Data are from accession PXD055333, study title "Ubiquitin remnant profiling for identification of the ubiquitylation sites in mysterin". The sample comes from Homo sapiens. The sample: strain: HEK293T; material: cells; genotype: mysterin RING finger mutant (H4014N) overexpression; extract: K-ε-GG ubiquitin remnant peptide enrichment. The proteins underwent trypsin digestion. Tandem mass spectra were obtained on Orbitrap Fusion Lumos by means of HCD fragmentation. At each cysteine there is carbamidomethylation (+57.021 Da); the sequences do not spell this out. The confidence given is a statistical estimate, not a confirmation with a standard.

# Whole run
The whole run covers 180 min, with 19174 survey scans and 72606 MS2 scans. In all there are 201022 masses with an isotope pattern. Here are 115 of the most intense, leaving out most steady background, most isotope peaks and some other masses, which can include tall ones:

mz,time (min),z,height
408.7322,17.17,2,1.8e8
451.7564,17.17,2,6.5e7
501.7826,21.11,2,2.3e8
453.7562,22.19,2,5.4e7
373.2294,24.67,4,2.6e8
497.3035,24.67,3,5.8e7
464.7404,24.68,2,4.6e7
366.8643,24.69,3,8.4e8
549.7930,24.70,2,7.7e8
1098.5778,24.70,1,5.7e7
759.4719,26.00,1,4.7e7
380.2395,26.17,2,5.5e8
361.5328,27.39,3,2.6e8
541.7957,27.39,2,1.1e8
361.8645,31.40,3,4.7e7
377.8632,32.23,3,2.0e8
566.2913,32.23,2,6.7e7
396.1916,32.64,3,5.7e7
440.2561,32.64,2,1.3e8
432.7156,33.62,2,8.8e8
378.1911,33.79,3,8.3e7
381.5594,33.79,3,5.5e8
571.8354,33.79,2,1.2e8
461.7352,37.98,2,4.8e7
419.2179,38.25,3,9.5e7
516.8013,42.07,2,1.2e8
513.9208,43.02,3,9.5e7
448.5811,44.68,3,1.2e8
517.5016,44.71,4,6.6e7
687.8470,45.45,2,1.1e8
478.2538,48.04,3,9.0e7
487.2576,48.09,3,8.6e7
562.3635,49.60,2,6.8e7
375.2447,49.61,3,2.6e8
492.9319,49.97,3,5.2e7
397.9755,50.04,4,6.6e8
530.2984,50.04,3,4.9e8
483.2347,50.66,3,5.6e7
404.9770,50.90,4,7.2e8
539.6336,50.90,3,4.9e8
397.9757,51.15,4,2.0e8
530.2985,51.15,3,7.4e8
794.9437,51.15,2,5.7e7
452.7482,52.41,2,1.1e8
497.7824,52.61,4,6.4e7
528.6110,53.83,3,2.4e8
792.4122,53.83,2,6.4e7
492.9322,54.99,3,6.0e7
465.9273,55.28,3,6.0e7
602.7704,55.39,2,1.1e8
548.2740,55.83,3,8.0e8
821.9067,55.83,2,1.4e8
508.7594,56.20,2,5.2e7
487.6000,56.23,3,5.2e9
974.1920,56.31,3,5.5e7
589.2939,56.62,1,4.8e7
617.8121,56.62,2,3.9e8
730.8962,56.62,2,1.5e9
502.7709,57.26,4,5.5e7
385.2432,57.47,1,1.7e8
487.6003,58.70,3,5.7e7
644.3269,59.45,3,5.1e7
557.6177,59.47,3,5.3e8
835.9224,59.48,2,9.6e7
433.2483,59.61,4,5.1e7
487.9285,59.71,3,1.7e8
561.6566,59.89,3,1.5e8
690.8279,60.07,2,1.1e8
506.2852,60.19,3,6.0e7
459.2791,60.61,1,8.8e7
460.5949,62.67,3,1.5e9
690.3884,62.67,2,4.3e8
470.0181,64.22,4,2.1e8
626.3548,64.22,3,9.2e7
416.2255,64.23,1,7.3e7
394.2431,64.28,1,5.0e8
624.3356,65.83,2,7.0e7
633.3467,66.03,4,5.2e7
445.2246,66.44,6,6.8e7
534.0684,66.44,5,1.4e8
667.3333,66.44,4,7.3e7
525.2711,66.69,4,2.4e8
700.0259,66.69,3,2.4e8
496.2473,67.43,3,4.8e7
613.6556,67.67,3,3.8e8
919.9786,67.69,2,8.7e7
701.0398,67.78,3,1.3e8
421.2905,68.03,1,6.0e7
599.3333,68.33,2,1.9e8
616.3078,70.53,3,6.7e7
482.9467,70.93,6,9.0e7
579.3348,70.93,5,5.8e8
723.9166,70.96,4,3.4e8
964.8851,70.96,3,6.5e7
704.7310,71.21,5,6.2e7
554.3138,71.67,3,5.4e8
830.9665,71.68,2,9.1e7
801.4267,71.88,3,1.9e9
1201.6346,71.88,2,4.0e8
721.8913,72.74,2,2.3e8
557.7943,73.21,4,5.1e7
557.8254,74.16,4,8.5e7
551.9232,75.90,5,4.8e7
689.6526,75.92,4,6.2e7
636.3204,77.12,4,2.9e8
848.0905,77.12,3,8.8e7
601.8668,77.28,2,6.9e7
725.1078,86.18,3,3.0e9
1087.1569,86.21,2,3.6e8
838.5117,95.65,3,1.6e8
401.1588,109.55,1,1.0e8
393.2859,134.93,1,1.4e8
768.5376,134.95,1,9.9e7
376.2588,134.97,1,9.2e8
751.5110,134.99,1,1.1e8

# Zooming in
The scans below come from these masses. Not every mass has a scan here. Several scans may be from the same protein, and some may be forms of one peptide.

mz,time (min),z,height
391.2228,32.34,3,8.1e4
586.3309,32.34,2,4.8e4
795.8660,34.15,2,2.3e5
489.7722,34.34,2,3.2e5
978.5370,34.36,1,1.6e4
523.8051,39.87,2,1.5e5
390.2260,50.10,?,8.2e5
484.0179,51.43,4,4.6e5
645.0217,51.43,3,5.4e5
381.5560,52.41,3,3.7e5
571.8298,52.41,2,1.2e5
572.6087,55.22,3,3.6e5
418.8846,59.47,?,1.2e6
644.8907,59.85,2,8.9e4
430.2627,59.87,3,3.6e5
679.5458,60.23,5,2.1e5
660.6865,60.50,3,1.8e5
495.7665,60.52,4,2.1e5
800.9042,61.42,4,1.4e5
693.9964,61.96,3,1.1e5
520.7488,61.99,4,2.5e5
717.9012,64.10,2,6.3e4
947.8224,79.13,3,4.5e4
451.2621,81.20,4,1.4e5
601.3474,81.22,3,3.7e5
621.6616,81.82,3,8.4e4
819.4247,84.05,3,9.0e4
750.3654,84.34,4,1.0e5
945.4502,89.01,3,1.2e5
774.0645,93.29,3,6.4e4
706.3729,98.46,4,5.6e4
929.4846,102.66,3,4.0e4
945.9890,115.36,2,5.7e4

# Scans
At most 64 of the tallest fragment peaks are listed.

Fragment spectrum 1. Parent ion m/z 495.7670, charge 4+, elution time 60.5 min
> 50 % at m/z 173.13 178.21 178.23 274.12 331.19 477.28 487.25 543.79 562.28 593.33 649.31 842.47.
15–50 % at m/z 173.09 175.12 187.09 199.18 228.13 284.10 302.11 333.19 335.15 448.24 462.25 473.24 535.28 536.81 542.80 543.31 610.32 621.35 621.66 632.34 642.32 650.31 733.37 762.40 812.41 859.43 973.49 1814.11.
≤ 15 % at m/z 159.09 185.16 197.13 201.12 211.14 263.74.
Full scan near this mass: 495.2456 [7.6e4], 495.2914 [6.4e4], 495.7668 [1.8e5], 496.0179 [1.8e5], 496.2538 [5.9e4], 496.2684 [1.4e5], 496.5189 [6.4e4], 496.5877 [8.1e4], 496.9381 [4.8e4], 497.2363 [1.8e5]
Annotated peaks: y1 175.12; y2 335.15; y3 448.24; y4 562.28; y5 649.31; y6 762.40; b2 228.13; b8-H2O 2+ 536.81; int HLK[GG]Q 621.35
Call: VQLQEHLK[GG]QLSNLCR
Estimated probability: 0.99
Competing matches: none found

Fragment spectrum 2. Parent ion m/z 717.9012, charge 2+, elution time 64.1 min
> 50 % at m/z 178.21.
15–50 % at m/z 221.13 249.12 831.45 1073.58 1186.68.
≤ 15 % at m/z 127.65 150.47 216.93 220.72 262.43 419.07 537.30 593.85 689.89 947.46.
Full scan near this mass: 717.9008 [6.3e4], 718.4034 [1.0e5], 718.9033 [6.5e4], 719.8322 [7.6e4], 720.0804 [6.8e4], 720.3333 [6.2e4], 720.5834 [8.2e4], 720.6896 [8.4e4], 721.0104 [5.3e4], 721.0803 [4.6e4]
Annotated peaks: y7 831.45; y8 1073.58; y8 2+ 537.30; y9 1186.68; y9 2+ 593.85; b2 249.12; a2 221.13
Call: TFIK[GG]DDTLLVR
Estimated probability: 0.90
Competing matches: none found

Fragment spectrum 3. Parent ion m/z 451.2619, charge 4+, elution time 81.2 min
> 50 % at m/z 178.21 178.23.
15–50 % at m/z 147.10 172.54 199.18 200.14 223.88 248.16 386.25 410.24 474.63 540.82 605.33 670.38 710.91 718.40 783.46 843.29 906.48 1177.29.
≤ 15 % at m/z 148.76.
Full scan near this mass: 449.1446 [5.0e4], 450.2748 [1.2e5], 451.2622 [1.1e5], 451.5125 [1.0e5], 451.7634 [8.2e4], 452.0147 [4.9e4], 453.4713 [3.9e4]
Annotated peaks: y2 248.16; y4 605.33; y5 718.40; y6 2+ 410.24; y7 906.48; b6 670.38; b7 783.46
Call: LKGLEELISTLK[GG]DTK
Estimated probability: 0.99
Competing matches: none found

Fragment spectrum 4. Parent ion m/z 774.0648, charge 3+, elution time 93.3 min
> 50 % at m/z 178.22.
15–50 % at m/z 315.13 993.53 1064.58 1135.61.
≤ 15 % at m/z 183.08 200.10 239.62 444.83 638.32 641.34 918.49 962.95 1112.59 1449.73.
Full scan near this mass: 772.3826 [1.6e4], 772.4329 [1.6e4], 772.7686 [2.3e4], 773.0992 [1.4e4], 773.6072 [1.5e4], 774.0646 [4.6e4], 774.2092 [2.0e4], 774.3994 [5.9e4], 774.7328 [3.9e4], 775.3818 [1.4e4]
Annotated peaks: y5 638.32; y7 993.53; y8 1064.58; y9 1135.61; b2 200.10; b3 315.13; b2-NH3 183.08
Call: AQDLSNLENTVAALK[GG]SEFQK
Estimated probability: 0.90
Competing matches: none found

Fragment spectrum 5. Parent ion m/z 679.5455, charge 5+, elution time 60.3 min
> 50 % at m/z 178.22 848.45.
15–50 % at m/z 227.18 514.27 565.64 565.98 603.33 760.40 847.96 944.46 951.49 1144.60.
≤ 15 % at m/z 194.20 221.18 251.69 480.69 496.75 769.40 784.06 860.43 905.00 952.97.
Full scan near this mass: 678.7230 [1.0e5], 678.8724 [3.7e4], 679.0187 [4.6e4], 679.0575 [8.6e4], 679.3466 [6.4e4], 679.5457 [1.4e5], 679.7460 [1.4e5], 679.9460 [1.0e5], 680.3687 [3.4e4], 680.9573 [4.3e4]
Annotated peaks: y5 514.27; y8 769.40; y14 2+ 760.40; y16 2+ 860.43; y18 2+ 952.97; y18-NH3 2+ 944.46
Call: KIYQNIQDGSLDLNAAESGVQHK[GG]PSAPQGGR with an M+1 precursor
Estimated probability: 0.60
Competing matches: none found

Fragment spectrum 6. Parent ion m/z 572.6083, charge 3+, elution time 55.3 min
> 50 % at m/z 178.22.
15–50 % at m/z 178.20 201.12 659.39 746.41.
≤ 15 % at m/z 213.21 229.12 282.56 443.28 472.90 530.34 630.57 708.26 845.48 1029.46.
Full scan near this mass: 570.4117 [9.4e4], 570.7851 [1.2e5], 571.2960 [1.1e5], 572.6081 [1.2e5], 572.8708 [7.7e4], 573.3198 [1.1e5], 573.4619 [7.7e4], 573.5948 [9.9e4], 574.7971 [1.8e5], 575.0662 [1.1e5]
Annotated peaks: y3 530.34; y4 659.39; y5 746.41; y6 845.48; b6 708.26
Call: METQSMYVSELK[GG]R
Estimated probability: 0.90
Competing matches: none found

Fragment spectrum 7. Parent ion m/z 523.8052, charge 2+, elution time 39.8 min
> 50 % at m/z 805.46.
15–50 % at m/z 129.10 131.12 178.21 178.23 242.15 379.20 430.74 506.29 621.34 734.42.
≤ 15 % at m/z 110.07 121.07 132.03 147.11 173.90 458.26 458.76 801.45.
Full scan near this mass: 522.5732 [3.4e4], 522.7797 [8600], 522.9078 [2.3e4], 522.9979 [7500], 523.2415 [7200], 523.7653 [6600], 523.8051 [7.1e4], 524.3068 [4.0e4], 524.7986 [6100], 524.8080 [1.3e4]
Annotated peaks: y1 147.11; y3 379.20; y4 621.34; y5 734.42; y6 805.46; b2 242.15; y1-H2O 129.10; y7-H2O 2+ 458.26
Call: LQALK[GG]TMK
Estimated probability: 0.99
Competing matches: none found

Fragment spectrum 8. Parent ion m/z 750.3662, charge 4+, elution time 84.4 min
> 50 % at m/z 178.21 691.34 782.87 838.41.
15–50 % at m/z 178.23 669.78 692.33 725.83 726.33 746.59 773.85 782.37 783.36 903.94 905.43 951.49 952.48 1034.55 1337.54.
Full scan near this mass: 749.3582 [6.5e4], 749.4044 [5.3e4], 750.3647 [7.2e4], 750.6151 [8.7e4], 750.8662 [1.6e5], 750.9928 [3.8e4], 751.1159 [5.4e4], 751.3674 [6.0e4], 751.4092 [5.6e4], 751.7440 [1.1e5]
Annotated peaks: y6 691.34; y7 838.41; y8 951.49; b11 1337.54; b13 2+ 782.37; b13-NH3 2+ 773.85; b13 2+ isotope 782.87
Call: DAGHK[GG]CPVDNEILLENQLFPDNFAK
Estimated probability: 0.90
Competing matches: none found

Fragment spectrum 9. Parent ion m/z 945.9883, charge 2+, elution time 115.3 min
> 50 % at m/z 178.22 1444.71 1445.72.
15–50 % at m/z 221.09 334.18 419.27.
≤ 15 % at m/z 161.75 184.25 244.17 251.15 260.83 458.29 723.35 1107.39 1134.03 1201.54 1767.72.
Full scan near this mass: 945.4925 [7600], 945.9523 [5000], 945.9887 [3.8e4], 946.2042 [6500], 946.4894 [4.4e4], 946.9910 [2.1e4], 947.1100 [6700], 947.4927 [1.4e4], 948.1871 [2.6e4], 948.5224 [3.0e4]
Annotated peaks: y2 244.17; y11 1444.71; b2 221.09; b3 334.18; y11 isotope 1445.72
Call: YGLIPEEFFQFLYPK
Estimated probability: 0.90
Competing matches: none found

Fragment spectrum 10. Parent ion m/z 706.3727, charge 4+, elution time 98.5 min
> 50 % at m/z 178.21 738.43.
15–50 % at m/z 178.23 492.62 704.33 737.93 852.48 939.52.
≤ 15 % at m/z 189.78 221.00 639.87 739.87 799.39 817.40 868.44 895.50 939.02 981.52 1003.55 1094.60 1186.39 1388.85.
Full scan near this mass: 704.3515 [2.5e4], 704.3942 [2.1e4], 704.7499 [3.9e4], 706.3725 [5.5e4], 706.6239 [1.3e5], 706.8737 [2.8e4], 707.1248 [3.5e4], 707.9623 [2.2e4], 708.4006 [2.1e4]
Annotated peaks: y6 868.44; y7 981.52; y8 1094.60; y10 2+ 639.87; y12 2+ 737.93; y15 2+ 895.50; y16 2+ 939.02; y17 2+ 1003.55; b6 704.33; b7 817.40; b7-H2O 799.39; y12 2+ isotope 738.43
Call: QAFLDELESSDLPVALLLAQHK[GG]DR
Estimated probability: 0.90
Competing matches: none found

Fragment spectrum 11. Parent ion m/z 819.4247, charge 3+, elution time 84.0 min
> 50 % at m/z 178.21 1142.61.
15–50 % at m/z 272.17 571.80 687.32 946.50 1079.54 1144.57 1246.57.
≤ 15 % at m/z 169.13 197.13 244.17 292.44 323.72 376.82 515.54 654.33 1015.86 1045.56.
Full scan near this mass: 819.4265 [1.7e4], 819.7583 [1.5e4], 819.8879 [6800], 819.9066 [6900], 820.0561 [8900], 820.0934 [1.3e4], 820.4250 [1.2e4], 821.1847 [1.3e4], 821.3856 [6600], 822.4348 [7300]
Annotated peaks: y2 244.17; y8 946.50; y9 1045.56; y10 1142.61; y10 2+ 571.80
Call: AEVLK[GG]SEDGASLPVMDLTELPK
Estimated probability: 0.60
Competing matches: none found

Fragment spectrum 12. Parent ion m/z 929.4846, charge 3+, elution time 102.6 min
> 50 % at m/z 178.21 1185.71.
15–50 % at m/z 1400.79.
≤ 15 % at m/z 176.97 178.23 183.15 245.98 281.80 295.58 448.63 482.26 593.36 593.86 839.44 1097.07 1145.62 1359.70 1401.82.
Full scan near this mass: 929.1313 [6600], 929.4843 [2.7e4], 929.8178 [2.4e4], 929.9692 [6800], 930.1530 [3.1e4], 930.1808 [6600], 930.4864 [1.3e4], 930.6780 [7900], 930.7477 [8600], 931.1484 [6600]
Annotated peaks: y9 1185.71; y9 2+ 593.36; y11 1400.79; b5 482.26
Call: GDVPILTTEDDMVSQPAK[GG]ILNFLR
Estimated probability: 0.60
Competing matches: none found

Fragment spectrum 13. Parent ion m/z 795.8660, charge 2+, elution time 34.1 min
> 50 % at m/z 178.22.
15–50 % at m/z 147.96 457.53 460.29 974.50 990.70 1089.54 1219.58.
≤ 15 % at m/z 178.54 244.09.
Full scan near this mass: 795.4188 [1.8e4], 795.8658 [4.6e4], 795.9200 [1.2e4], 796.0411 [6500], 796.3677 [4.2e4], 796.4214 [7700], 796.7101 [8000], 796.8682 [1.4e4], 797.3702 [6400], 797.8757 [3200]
Annotated peaks: y3 460.29; y9 1089.54; b2 244.09
Call: NEEEGNSEEIK[GG]AK
Estimated probability: 0.80
Competing matches: NEEEGNSEEIKAK[GG] (0.10)

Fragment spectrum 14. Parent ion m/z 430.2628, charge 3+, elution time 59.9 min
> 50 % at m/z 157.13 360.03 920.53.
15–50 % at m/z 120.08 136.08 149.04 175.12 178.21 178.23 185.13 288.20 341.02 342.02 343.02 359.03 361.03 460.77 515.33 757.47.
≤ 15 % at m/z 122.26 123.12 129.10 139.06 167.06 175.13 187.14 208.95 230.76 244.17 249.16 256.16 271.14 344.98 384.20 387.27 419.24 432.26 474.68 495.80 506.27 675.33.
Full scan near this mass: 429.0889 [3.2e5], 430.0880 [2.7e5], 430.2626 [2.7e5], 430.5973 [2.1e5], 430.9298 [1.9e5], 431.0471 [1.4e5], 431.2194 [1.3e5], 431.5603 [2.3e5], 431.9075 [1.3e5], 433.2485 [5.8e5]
Annotated peaks: y1 175.12; y2 288.20; y3 387.27; y4 515.33; y5 757.47; y6 920.53; y6 2+ 460.77; b2 185.13; b3 256.16; a2 157.13; immonium Y 136.08
Call: ALAIYK[GG]QVLR
Estimated probability: 0.99
Competing matches: none found

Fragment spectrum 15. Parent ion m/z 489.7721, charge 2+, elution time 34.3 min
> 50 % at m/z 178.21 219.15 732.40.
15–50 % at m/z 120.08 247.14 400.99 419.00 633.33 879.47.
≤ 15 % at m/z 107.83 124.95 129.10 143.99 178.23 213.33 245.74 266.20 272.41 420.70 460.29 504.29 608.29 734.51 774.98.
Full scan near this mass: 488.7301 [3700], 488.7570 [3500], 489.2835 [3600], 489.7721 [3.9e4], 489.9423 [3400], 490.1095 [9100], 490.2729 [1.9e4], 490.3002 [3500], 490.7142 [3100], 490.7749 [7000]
Annotated peaks: y3 504.29; y4 633.33; y5 732.40; y6 879.47; b2 247.14; a2 219.15; immonium F 120.08
Call: VFVEK[GG]SR
Estimated probability: 0.99
Competing matches: none found

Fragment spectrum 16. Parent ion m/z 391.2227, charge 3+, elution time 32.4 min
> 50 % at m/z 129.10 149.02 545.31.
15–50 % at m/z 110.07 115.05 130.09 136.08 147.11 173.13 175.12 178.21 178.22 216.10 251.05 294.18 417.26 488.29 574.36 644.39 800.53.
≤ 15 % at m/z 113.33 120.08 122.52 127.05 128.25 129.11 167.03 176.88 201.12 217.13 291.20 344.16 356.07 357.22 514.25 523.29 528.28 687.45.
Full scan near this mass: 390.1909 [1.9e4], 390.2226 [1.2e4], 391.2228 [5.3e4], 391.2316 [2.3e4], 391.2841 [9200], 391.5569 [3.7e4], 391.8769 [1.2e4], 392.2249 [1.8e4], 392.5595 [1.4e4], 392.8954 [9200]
Annotated peaks: y1 175.12; y2 417.26; y3 545.31; y4 644.39; b2 216.10; b3 344.16; b5 528.28
Call: SQQALVQK[GG]R
Estimated probability: 0.99
Competing matches: none found

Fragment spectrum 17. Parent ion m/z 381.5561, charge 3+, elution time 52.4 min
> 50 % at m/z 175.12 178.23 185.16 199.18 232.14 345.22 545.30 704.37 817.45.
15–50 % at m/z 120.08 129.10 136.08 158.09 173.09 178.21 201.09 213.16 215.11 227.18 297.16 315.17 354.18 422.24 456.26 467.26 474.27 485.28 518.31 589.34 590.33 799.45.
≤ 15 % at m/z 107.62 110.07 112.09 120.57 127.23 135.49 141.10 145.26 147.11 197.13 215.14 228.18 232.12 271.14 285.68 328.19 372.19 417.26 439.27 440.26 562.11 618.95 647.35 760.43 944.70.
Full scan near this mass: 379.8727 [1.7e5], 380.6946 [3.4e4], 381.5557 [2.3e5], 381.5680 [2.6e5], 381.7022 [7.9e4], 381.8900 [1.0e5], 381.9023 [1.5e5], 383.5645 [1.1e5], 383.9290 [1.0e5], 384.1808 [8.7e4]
Annotated peaks: y1 175.12; y2 232.14; y3 345.22; y4 474.27; y5 545.30; b2 372.19; b3 485.28; b7 2+ 456.26; y1-NH3 158.09; y2-NH3 215.11; b2-H2O 354.18; b3-H2O 467.26; immonium R-NH3 112.09
Call: EK[GG]LIAELGR
Estimated probability: 0.99
Competing matches: none found

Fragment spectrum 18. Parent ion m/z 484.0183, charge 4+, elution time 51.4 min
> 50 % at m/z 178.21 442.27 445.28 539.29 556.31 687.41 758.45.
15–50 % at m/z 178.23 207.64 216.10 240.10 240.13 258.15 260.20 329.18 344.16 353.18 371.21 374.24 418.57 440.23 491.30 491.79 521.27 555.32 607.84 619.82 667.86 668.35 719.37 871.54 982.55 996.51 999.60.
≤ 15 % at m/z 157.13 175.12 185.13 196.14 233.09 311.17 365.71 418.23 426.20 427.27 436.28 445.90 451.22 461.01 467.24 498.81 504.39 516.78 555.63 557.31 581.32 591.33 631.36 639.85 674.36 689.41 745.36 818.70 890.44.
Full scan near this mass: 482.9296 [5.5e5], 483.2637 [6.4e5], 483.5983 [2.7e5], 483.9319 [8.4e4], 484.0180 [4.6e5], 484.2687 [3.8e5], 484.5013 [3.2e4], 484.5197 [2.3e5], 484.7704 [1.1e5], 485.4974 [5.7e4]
Annotated peaks: y2 260.20; y3 374.24; y4 445.28; y5 687.41; y6 758.45; y7 871.54; y7 2+ 436.28; y8 999.60; y10 2+ 607.84; b2 258.15; b3 329.18; b4 442.27; b5 556.31; b6 719.37; y4-H2O 427.27; y8-NH3 982.55; y8-NH3 2+ 491.79; b2-H2O 240.13; b3-H2O 311.17; b5-NH3 539.29; int AI-CO 157.13; int AI 185.13; int SQ 216.10; int SQQ 344.16; int QLAK[GG] 555.32
Call: KEAINYSQQLAK[GG]ANLK
Estimated probability: 0.99
Competing matches: none found

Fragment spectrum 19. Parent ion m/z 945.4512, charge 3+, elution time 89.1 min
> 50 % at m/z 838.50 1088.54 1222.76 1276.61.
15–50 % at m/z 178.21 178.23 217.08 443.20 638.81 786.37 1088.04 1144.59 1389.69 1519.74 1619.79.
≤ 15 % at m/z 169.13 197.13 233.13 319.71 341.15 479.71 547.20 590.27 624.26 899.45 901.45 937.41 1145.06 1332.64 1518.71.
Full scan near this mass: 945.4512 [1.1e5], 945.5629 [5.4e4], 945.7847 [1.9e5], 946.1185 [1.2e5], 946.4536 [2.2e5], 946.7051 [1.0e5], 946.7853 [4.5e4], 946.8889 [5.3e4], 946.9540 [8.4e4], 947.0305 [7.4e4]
Annotated peaks: y7 937.41; y9 1276.61; y9 2+ 638.81; y10 1389.69; y12 1619.79; y17 2+ 1088.04; y18 2+ 1144.59; b2 217.08; b6 547.20; int PVMD 443.20; y17 2+ isotope 1088.54
Call: SEDGASLPVMDLTELPK[GG]CTVCLER
Estimated probability: 0.90
Competing matches: none found

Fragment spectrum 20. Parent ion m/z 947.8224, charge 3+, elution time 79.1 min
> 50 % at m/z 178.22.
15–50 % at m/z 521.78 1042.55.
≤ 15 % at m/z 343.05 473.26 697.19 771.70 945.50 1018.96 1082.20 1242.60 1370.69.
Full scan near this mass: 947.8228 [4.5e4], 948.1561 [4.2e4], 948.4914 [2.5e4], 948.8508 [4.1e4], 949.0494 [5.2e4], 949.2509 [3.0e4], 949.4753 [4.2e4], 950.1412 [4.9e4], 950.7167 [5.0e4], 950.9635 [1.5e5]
Annotated peaks: y9 945.50; y9 2+ 473.26; y10 1042.55; y10 2+ 521.78
Call: SDNIKPK[GG]SAPWNSFLPPPPPMPGPR
Estimated probability: 0.35
Competing matches: SDNIK[GG]PKSAPWNSFLPPPPPMPGPR (0.25)

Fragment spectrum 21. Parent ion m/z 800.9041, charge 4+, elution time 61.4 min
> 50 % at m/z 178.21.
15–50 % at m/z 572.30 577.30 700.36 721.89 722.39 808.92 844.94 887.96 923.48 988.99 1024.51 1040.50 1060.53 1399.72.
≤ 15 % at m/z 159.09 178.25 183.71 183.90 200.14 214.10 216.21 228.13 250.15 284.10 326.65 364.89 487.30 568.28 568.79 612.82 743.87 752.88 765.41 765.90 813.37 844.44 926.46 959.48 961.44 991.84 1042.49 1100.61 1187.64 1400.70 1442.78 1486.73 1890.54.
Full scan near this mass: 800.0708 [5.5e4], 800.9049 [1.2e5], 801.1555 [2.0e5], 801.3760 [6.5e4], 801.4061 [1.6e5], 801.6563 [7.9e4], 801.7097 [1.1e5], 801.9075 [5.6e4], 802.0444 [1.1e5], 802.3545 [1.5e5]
Annotated peaks: y4 487.30; y10 1100.61; y11 1187.64; y14 1442.78; y14 2+ 721.89; y15 2+ 765.41; y16 2+ 808.92; y17 2+ 844.44; y18 2+ 887.96; y19 2+ 923.48; y20 2+ 988.99; y21 2+ 1024.51; b7 813.37; b8 926.46; b9 1040.50; y14 2+ isotope 722.39; y17 2+ isotope 844.94
Call: QEIQEGQINIAMASASSPASSGGSGK[GG]LPSRK
Estimated probability: 0.80
Competing matches: QEIQEGQINIAMASASSPASSGGSGKLPSRK[GG] (0.05)

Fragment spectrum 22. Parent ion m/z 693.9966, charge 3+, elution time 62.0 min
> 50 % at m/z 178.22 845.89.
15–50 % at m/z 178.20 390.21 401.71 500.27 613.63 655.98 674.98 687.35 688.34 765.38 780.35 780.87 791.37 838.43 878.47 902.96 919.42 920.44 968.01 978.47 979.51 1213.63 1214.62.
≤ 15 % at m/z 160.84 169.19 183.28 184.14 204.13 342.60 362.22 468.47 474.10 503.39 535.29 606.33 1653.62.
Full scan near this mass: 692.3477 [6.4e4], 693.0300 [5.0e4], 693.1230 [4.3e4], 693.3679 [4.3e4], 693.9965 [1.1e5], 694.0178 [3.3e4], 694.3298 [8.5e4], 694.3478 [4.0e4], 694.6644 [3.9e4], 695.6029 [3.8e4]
Annotated peaks: y7 765.38; y8 878.47; y9 979.51; y11 1213.63; y14 2+ 780.35; y15 2+ 845.89; y16 2+ 919.42; b2 390.21; a2 362.22
Call: K[GG]FMADCPHTIGVEFGTR
Estimated probability: 0.99
Competing matches: none found

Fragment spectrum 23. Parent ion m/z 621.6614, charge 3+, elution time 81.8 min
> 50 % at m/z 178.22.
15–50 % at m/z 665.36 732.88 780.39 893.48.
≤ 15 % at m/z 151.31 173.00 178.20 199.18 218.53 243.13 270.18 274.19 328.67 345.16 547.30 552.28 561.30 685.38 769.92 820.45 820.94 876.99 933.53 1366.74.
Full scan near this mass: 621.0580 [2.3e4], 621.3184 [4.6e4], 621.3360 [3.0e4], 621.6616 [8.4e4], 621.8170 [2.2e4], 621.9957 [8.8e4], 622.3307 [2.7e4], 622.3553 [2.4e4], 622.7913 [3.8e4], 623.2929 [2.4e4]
Annotated peaks: y4 552.28; y5 665.36; y6 780.39; y7 893.48; y11 2+ 732.88; b3 270.18; int PK[GG]TMI 685.38
Call: VGLEPK[GG]TMIDLTEFR
Estimated probability: 0.90
Competing matches: none found

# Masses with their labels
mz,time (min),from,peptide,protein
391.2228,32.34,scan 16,SQQALVQK[GG]R,ATP5PB
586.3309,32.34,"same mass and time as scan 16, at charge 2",SQQALVQK[GG]R,ATP5PB
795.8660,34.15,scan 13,NEEEGNSEEIK[GG]AK (site uncertain),ZMPSTE24
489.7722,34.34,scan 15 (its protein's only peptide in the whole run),VFVEK[GG]SR,TMEM237 (rests on one peptide)
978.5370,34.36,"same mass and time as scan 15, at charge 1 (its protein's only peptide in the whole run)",VFVEK[GG]SR,TMEM237 (rests on one peptide)
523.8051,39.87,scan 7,LQALK[GG]TMK,ZMPSTE24
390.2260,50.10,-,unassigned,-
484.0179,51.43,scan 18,KEAINYSQQLAK[GG]ANLK,CEP290
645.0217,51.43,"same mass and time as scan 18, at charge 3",KEAINYSQQLAK[GG]ANLK,CEP290
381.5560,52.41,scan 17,EK[GG]LIAELGR,CEP290
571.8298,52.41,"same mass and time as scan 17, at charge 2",EK[GG]LIAELGR,CEP290
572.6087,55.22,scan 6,METQSMYVSELK[GG]R,TRAF6
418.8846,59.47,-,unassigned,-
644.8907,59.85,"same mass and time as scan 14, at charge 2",ALAIYK[GG]QVLR,CTR9
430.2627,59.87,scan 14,ALAIYK[GG]QVLR,CTR9
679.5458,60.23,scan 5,KIYQNIQDGSLDLNAAESGVQHK[GG]PSAPQGGR with an M+1 precursor (uncertain),"RAB14, if the peptide is right"
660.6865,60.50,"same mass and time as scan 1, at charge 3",VQLQEHLK[GG]QLSNLCR,MTX3
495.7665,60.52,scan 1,VQLQEHLK[GG]QLSNLCR,MTX3
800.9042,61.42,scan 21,QEIQEGQINIAMASASSPASSGGSGK[GG]LPSRK (site uncertain),BRAP
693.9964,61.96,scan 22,K[GG]FMADCPHTIGVEFGTR,RAB14
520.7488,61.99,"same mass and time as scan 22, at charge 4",K[GG]FMADCPHTIGVEFGTR,RAB14
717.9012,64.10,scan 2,TFIK[GG]DDTLLVR,TRAF6
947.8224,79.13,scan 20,SDNIKPK[GG]SAPWNSFLPPPPPMPGPR (only a guess),"SMN1, if the peptide is right"
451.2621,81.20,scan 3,LKGLEELISTLK[GG]DTK,CEP290
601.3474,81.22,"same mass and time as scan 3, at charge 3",LKGLEELISTLK[GG]DTK,CEP290
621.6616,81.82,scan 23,VGLEPK[GG]TMIDLTEFR,CEP290
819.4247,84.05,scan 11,AEVLK[GG]SEDGASLPVMDLTELPK (uncertain),"BRAP, if the peptide is right"
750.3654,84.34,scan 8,DAGHK[GG]CPVDNEILLENQLFPDNFAK,TRAF6
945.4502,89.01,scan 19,SEDGASLPVMDLTELPK[GG]CTVCLER,BRAP
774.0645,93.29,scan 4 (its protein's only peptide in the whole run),AQDLSNLENTVAALK[GG]SEFQK,LZTFL1 (rests on one peptide)
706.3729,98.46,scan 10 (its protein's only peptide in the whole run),QAFLDELESSDLPVALLLAQHK[GG]DR,MNAT1 (rests on one peptide)
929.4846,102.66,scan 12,GDVPILTTEDDMVSQPAK[GG]ILNFLR (uncertain),"MTX3, if the peptide is right"
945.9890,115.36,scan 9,YGLIPEEFFQFLYPK,ATP5PB

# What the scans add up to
- Scans 2, 6 and 8: 3 peptides of TNF receptor-associated factor 6 (TRAF6, Q9Y4K3). These scans cover residues 100-124, 320-332 and 486-496 of its 522 residues.
- Scans 3, 17, 18 and 23: 4 peptides of Centrosomal protein of 290 kDa (CEP290, O15078). These scans cover residues 507-521, 724-739, 1325-1339 and 1516-1524 of its 2479 residues.
- Scans 7 and 13: 2 peptides of CAAX prenyl protease 1 homolog (ZMPSTE24, O75844). These scans cover residues 304-316 and 466-473 of its 475 residues.
- Scans 9 and 16: 2 peptides of ATP synthase peripheral stalk subunit b, mitochondrial (ATP5PB, P24539). These scans cover residues 56-70 and 155-163 of its 256 residues.
- Scans 19 and 21: 2 peptides of BRCA1-associated protein (BRAP, Q7Z569). These scans cover residues 247-270 and 555-585 of its 592 residues. Scan 11 may belong here too.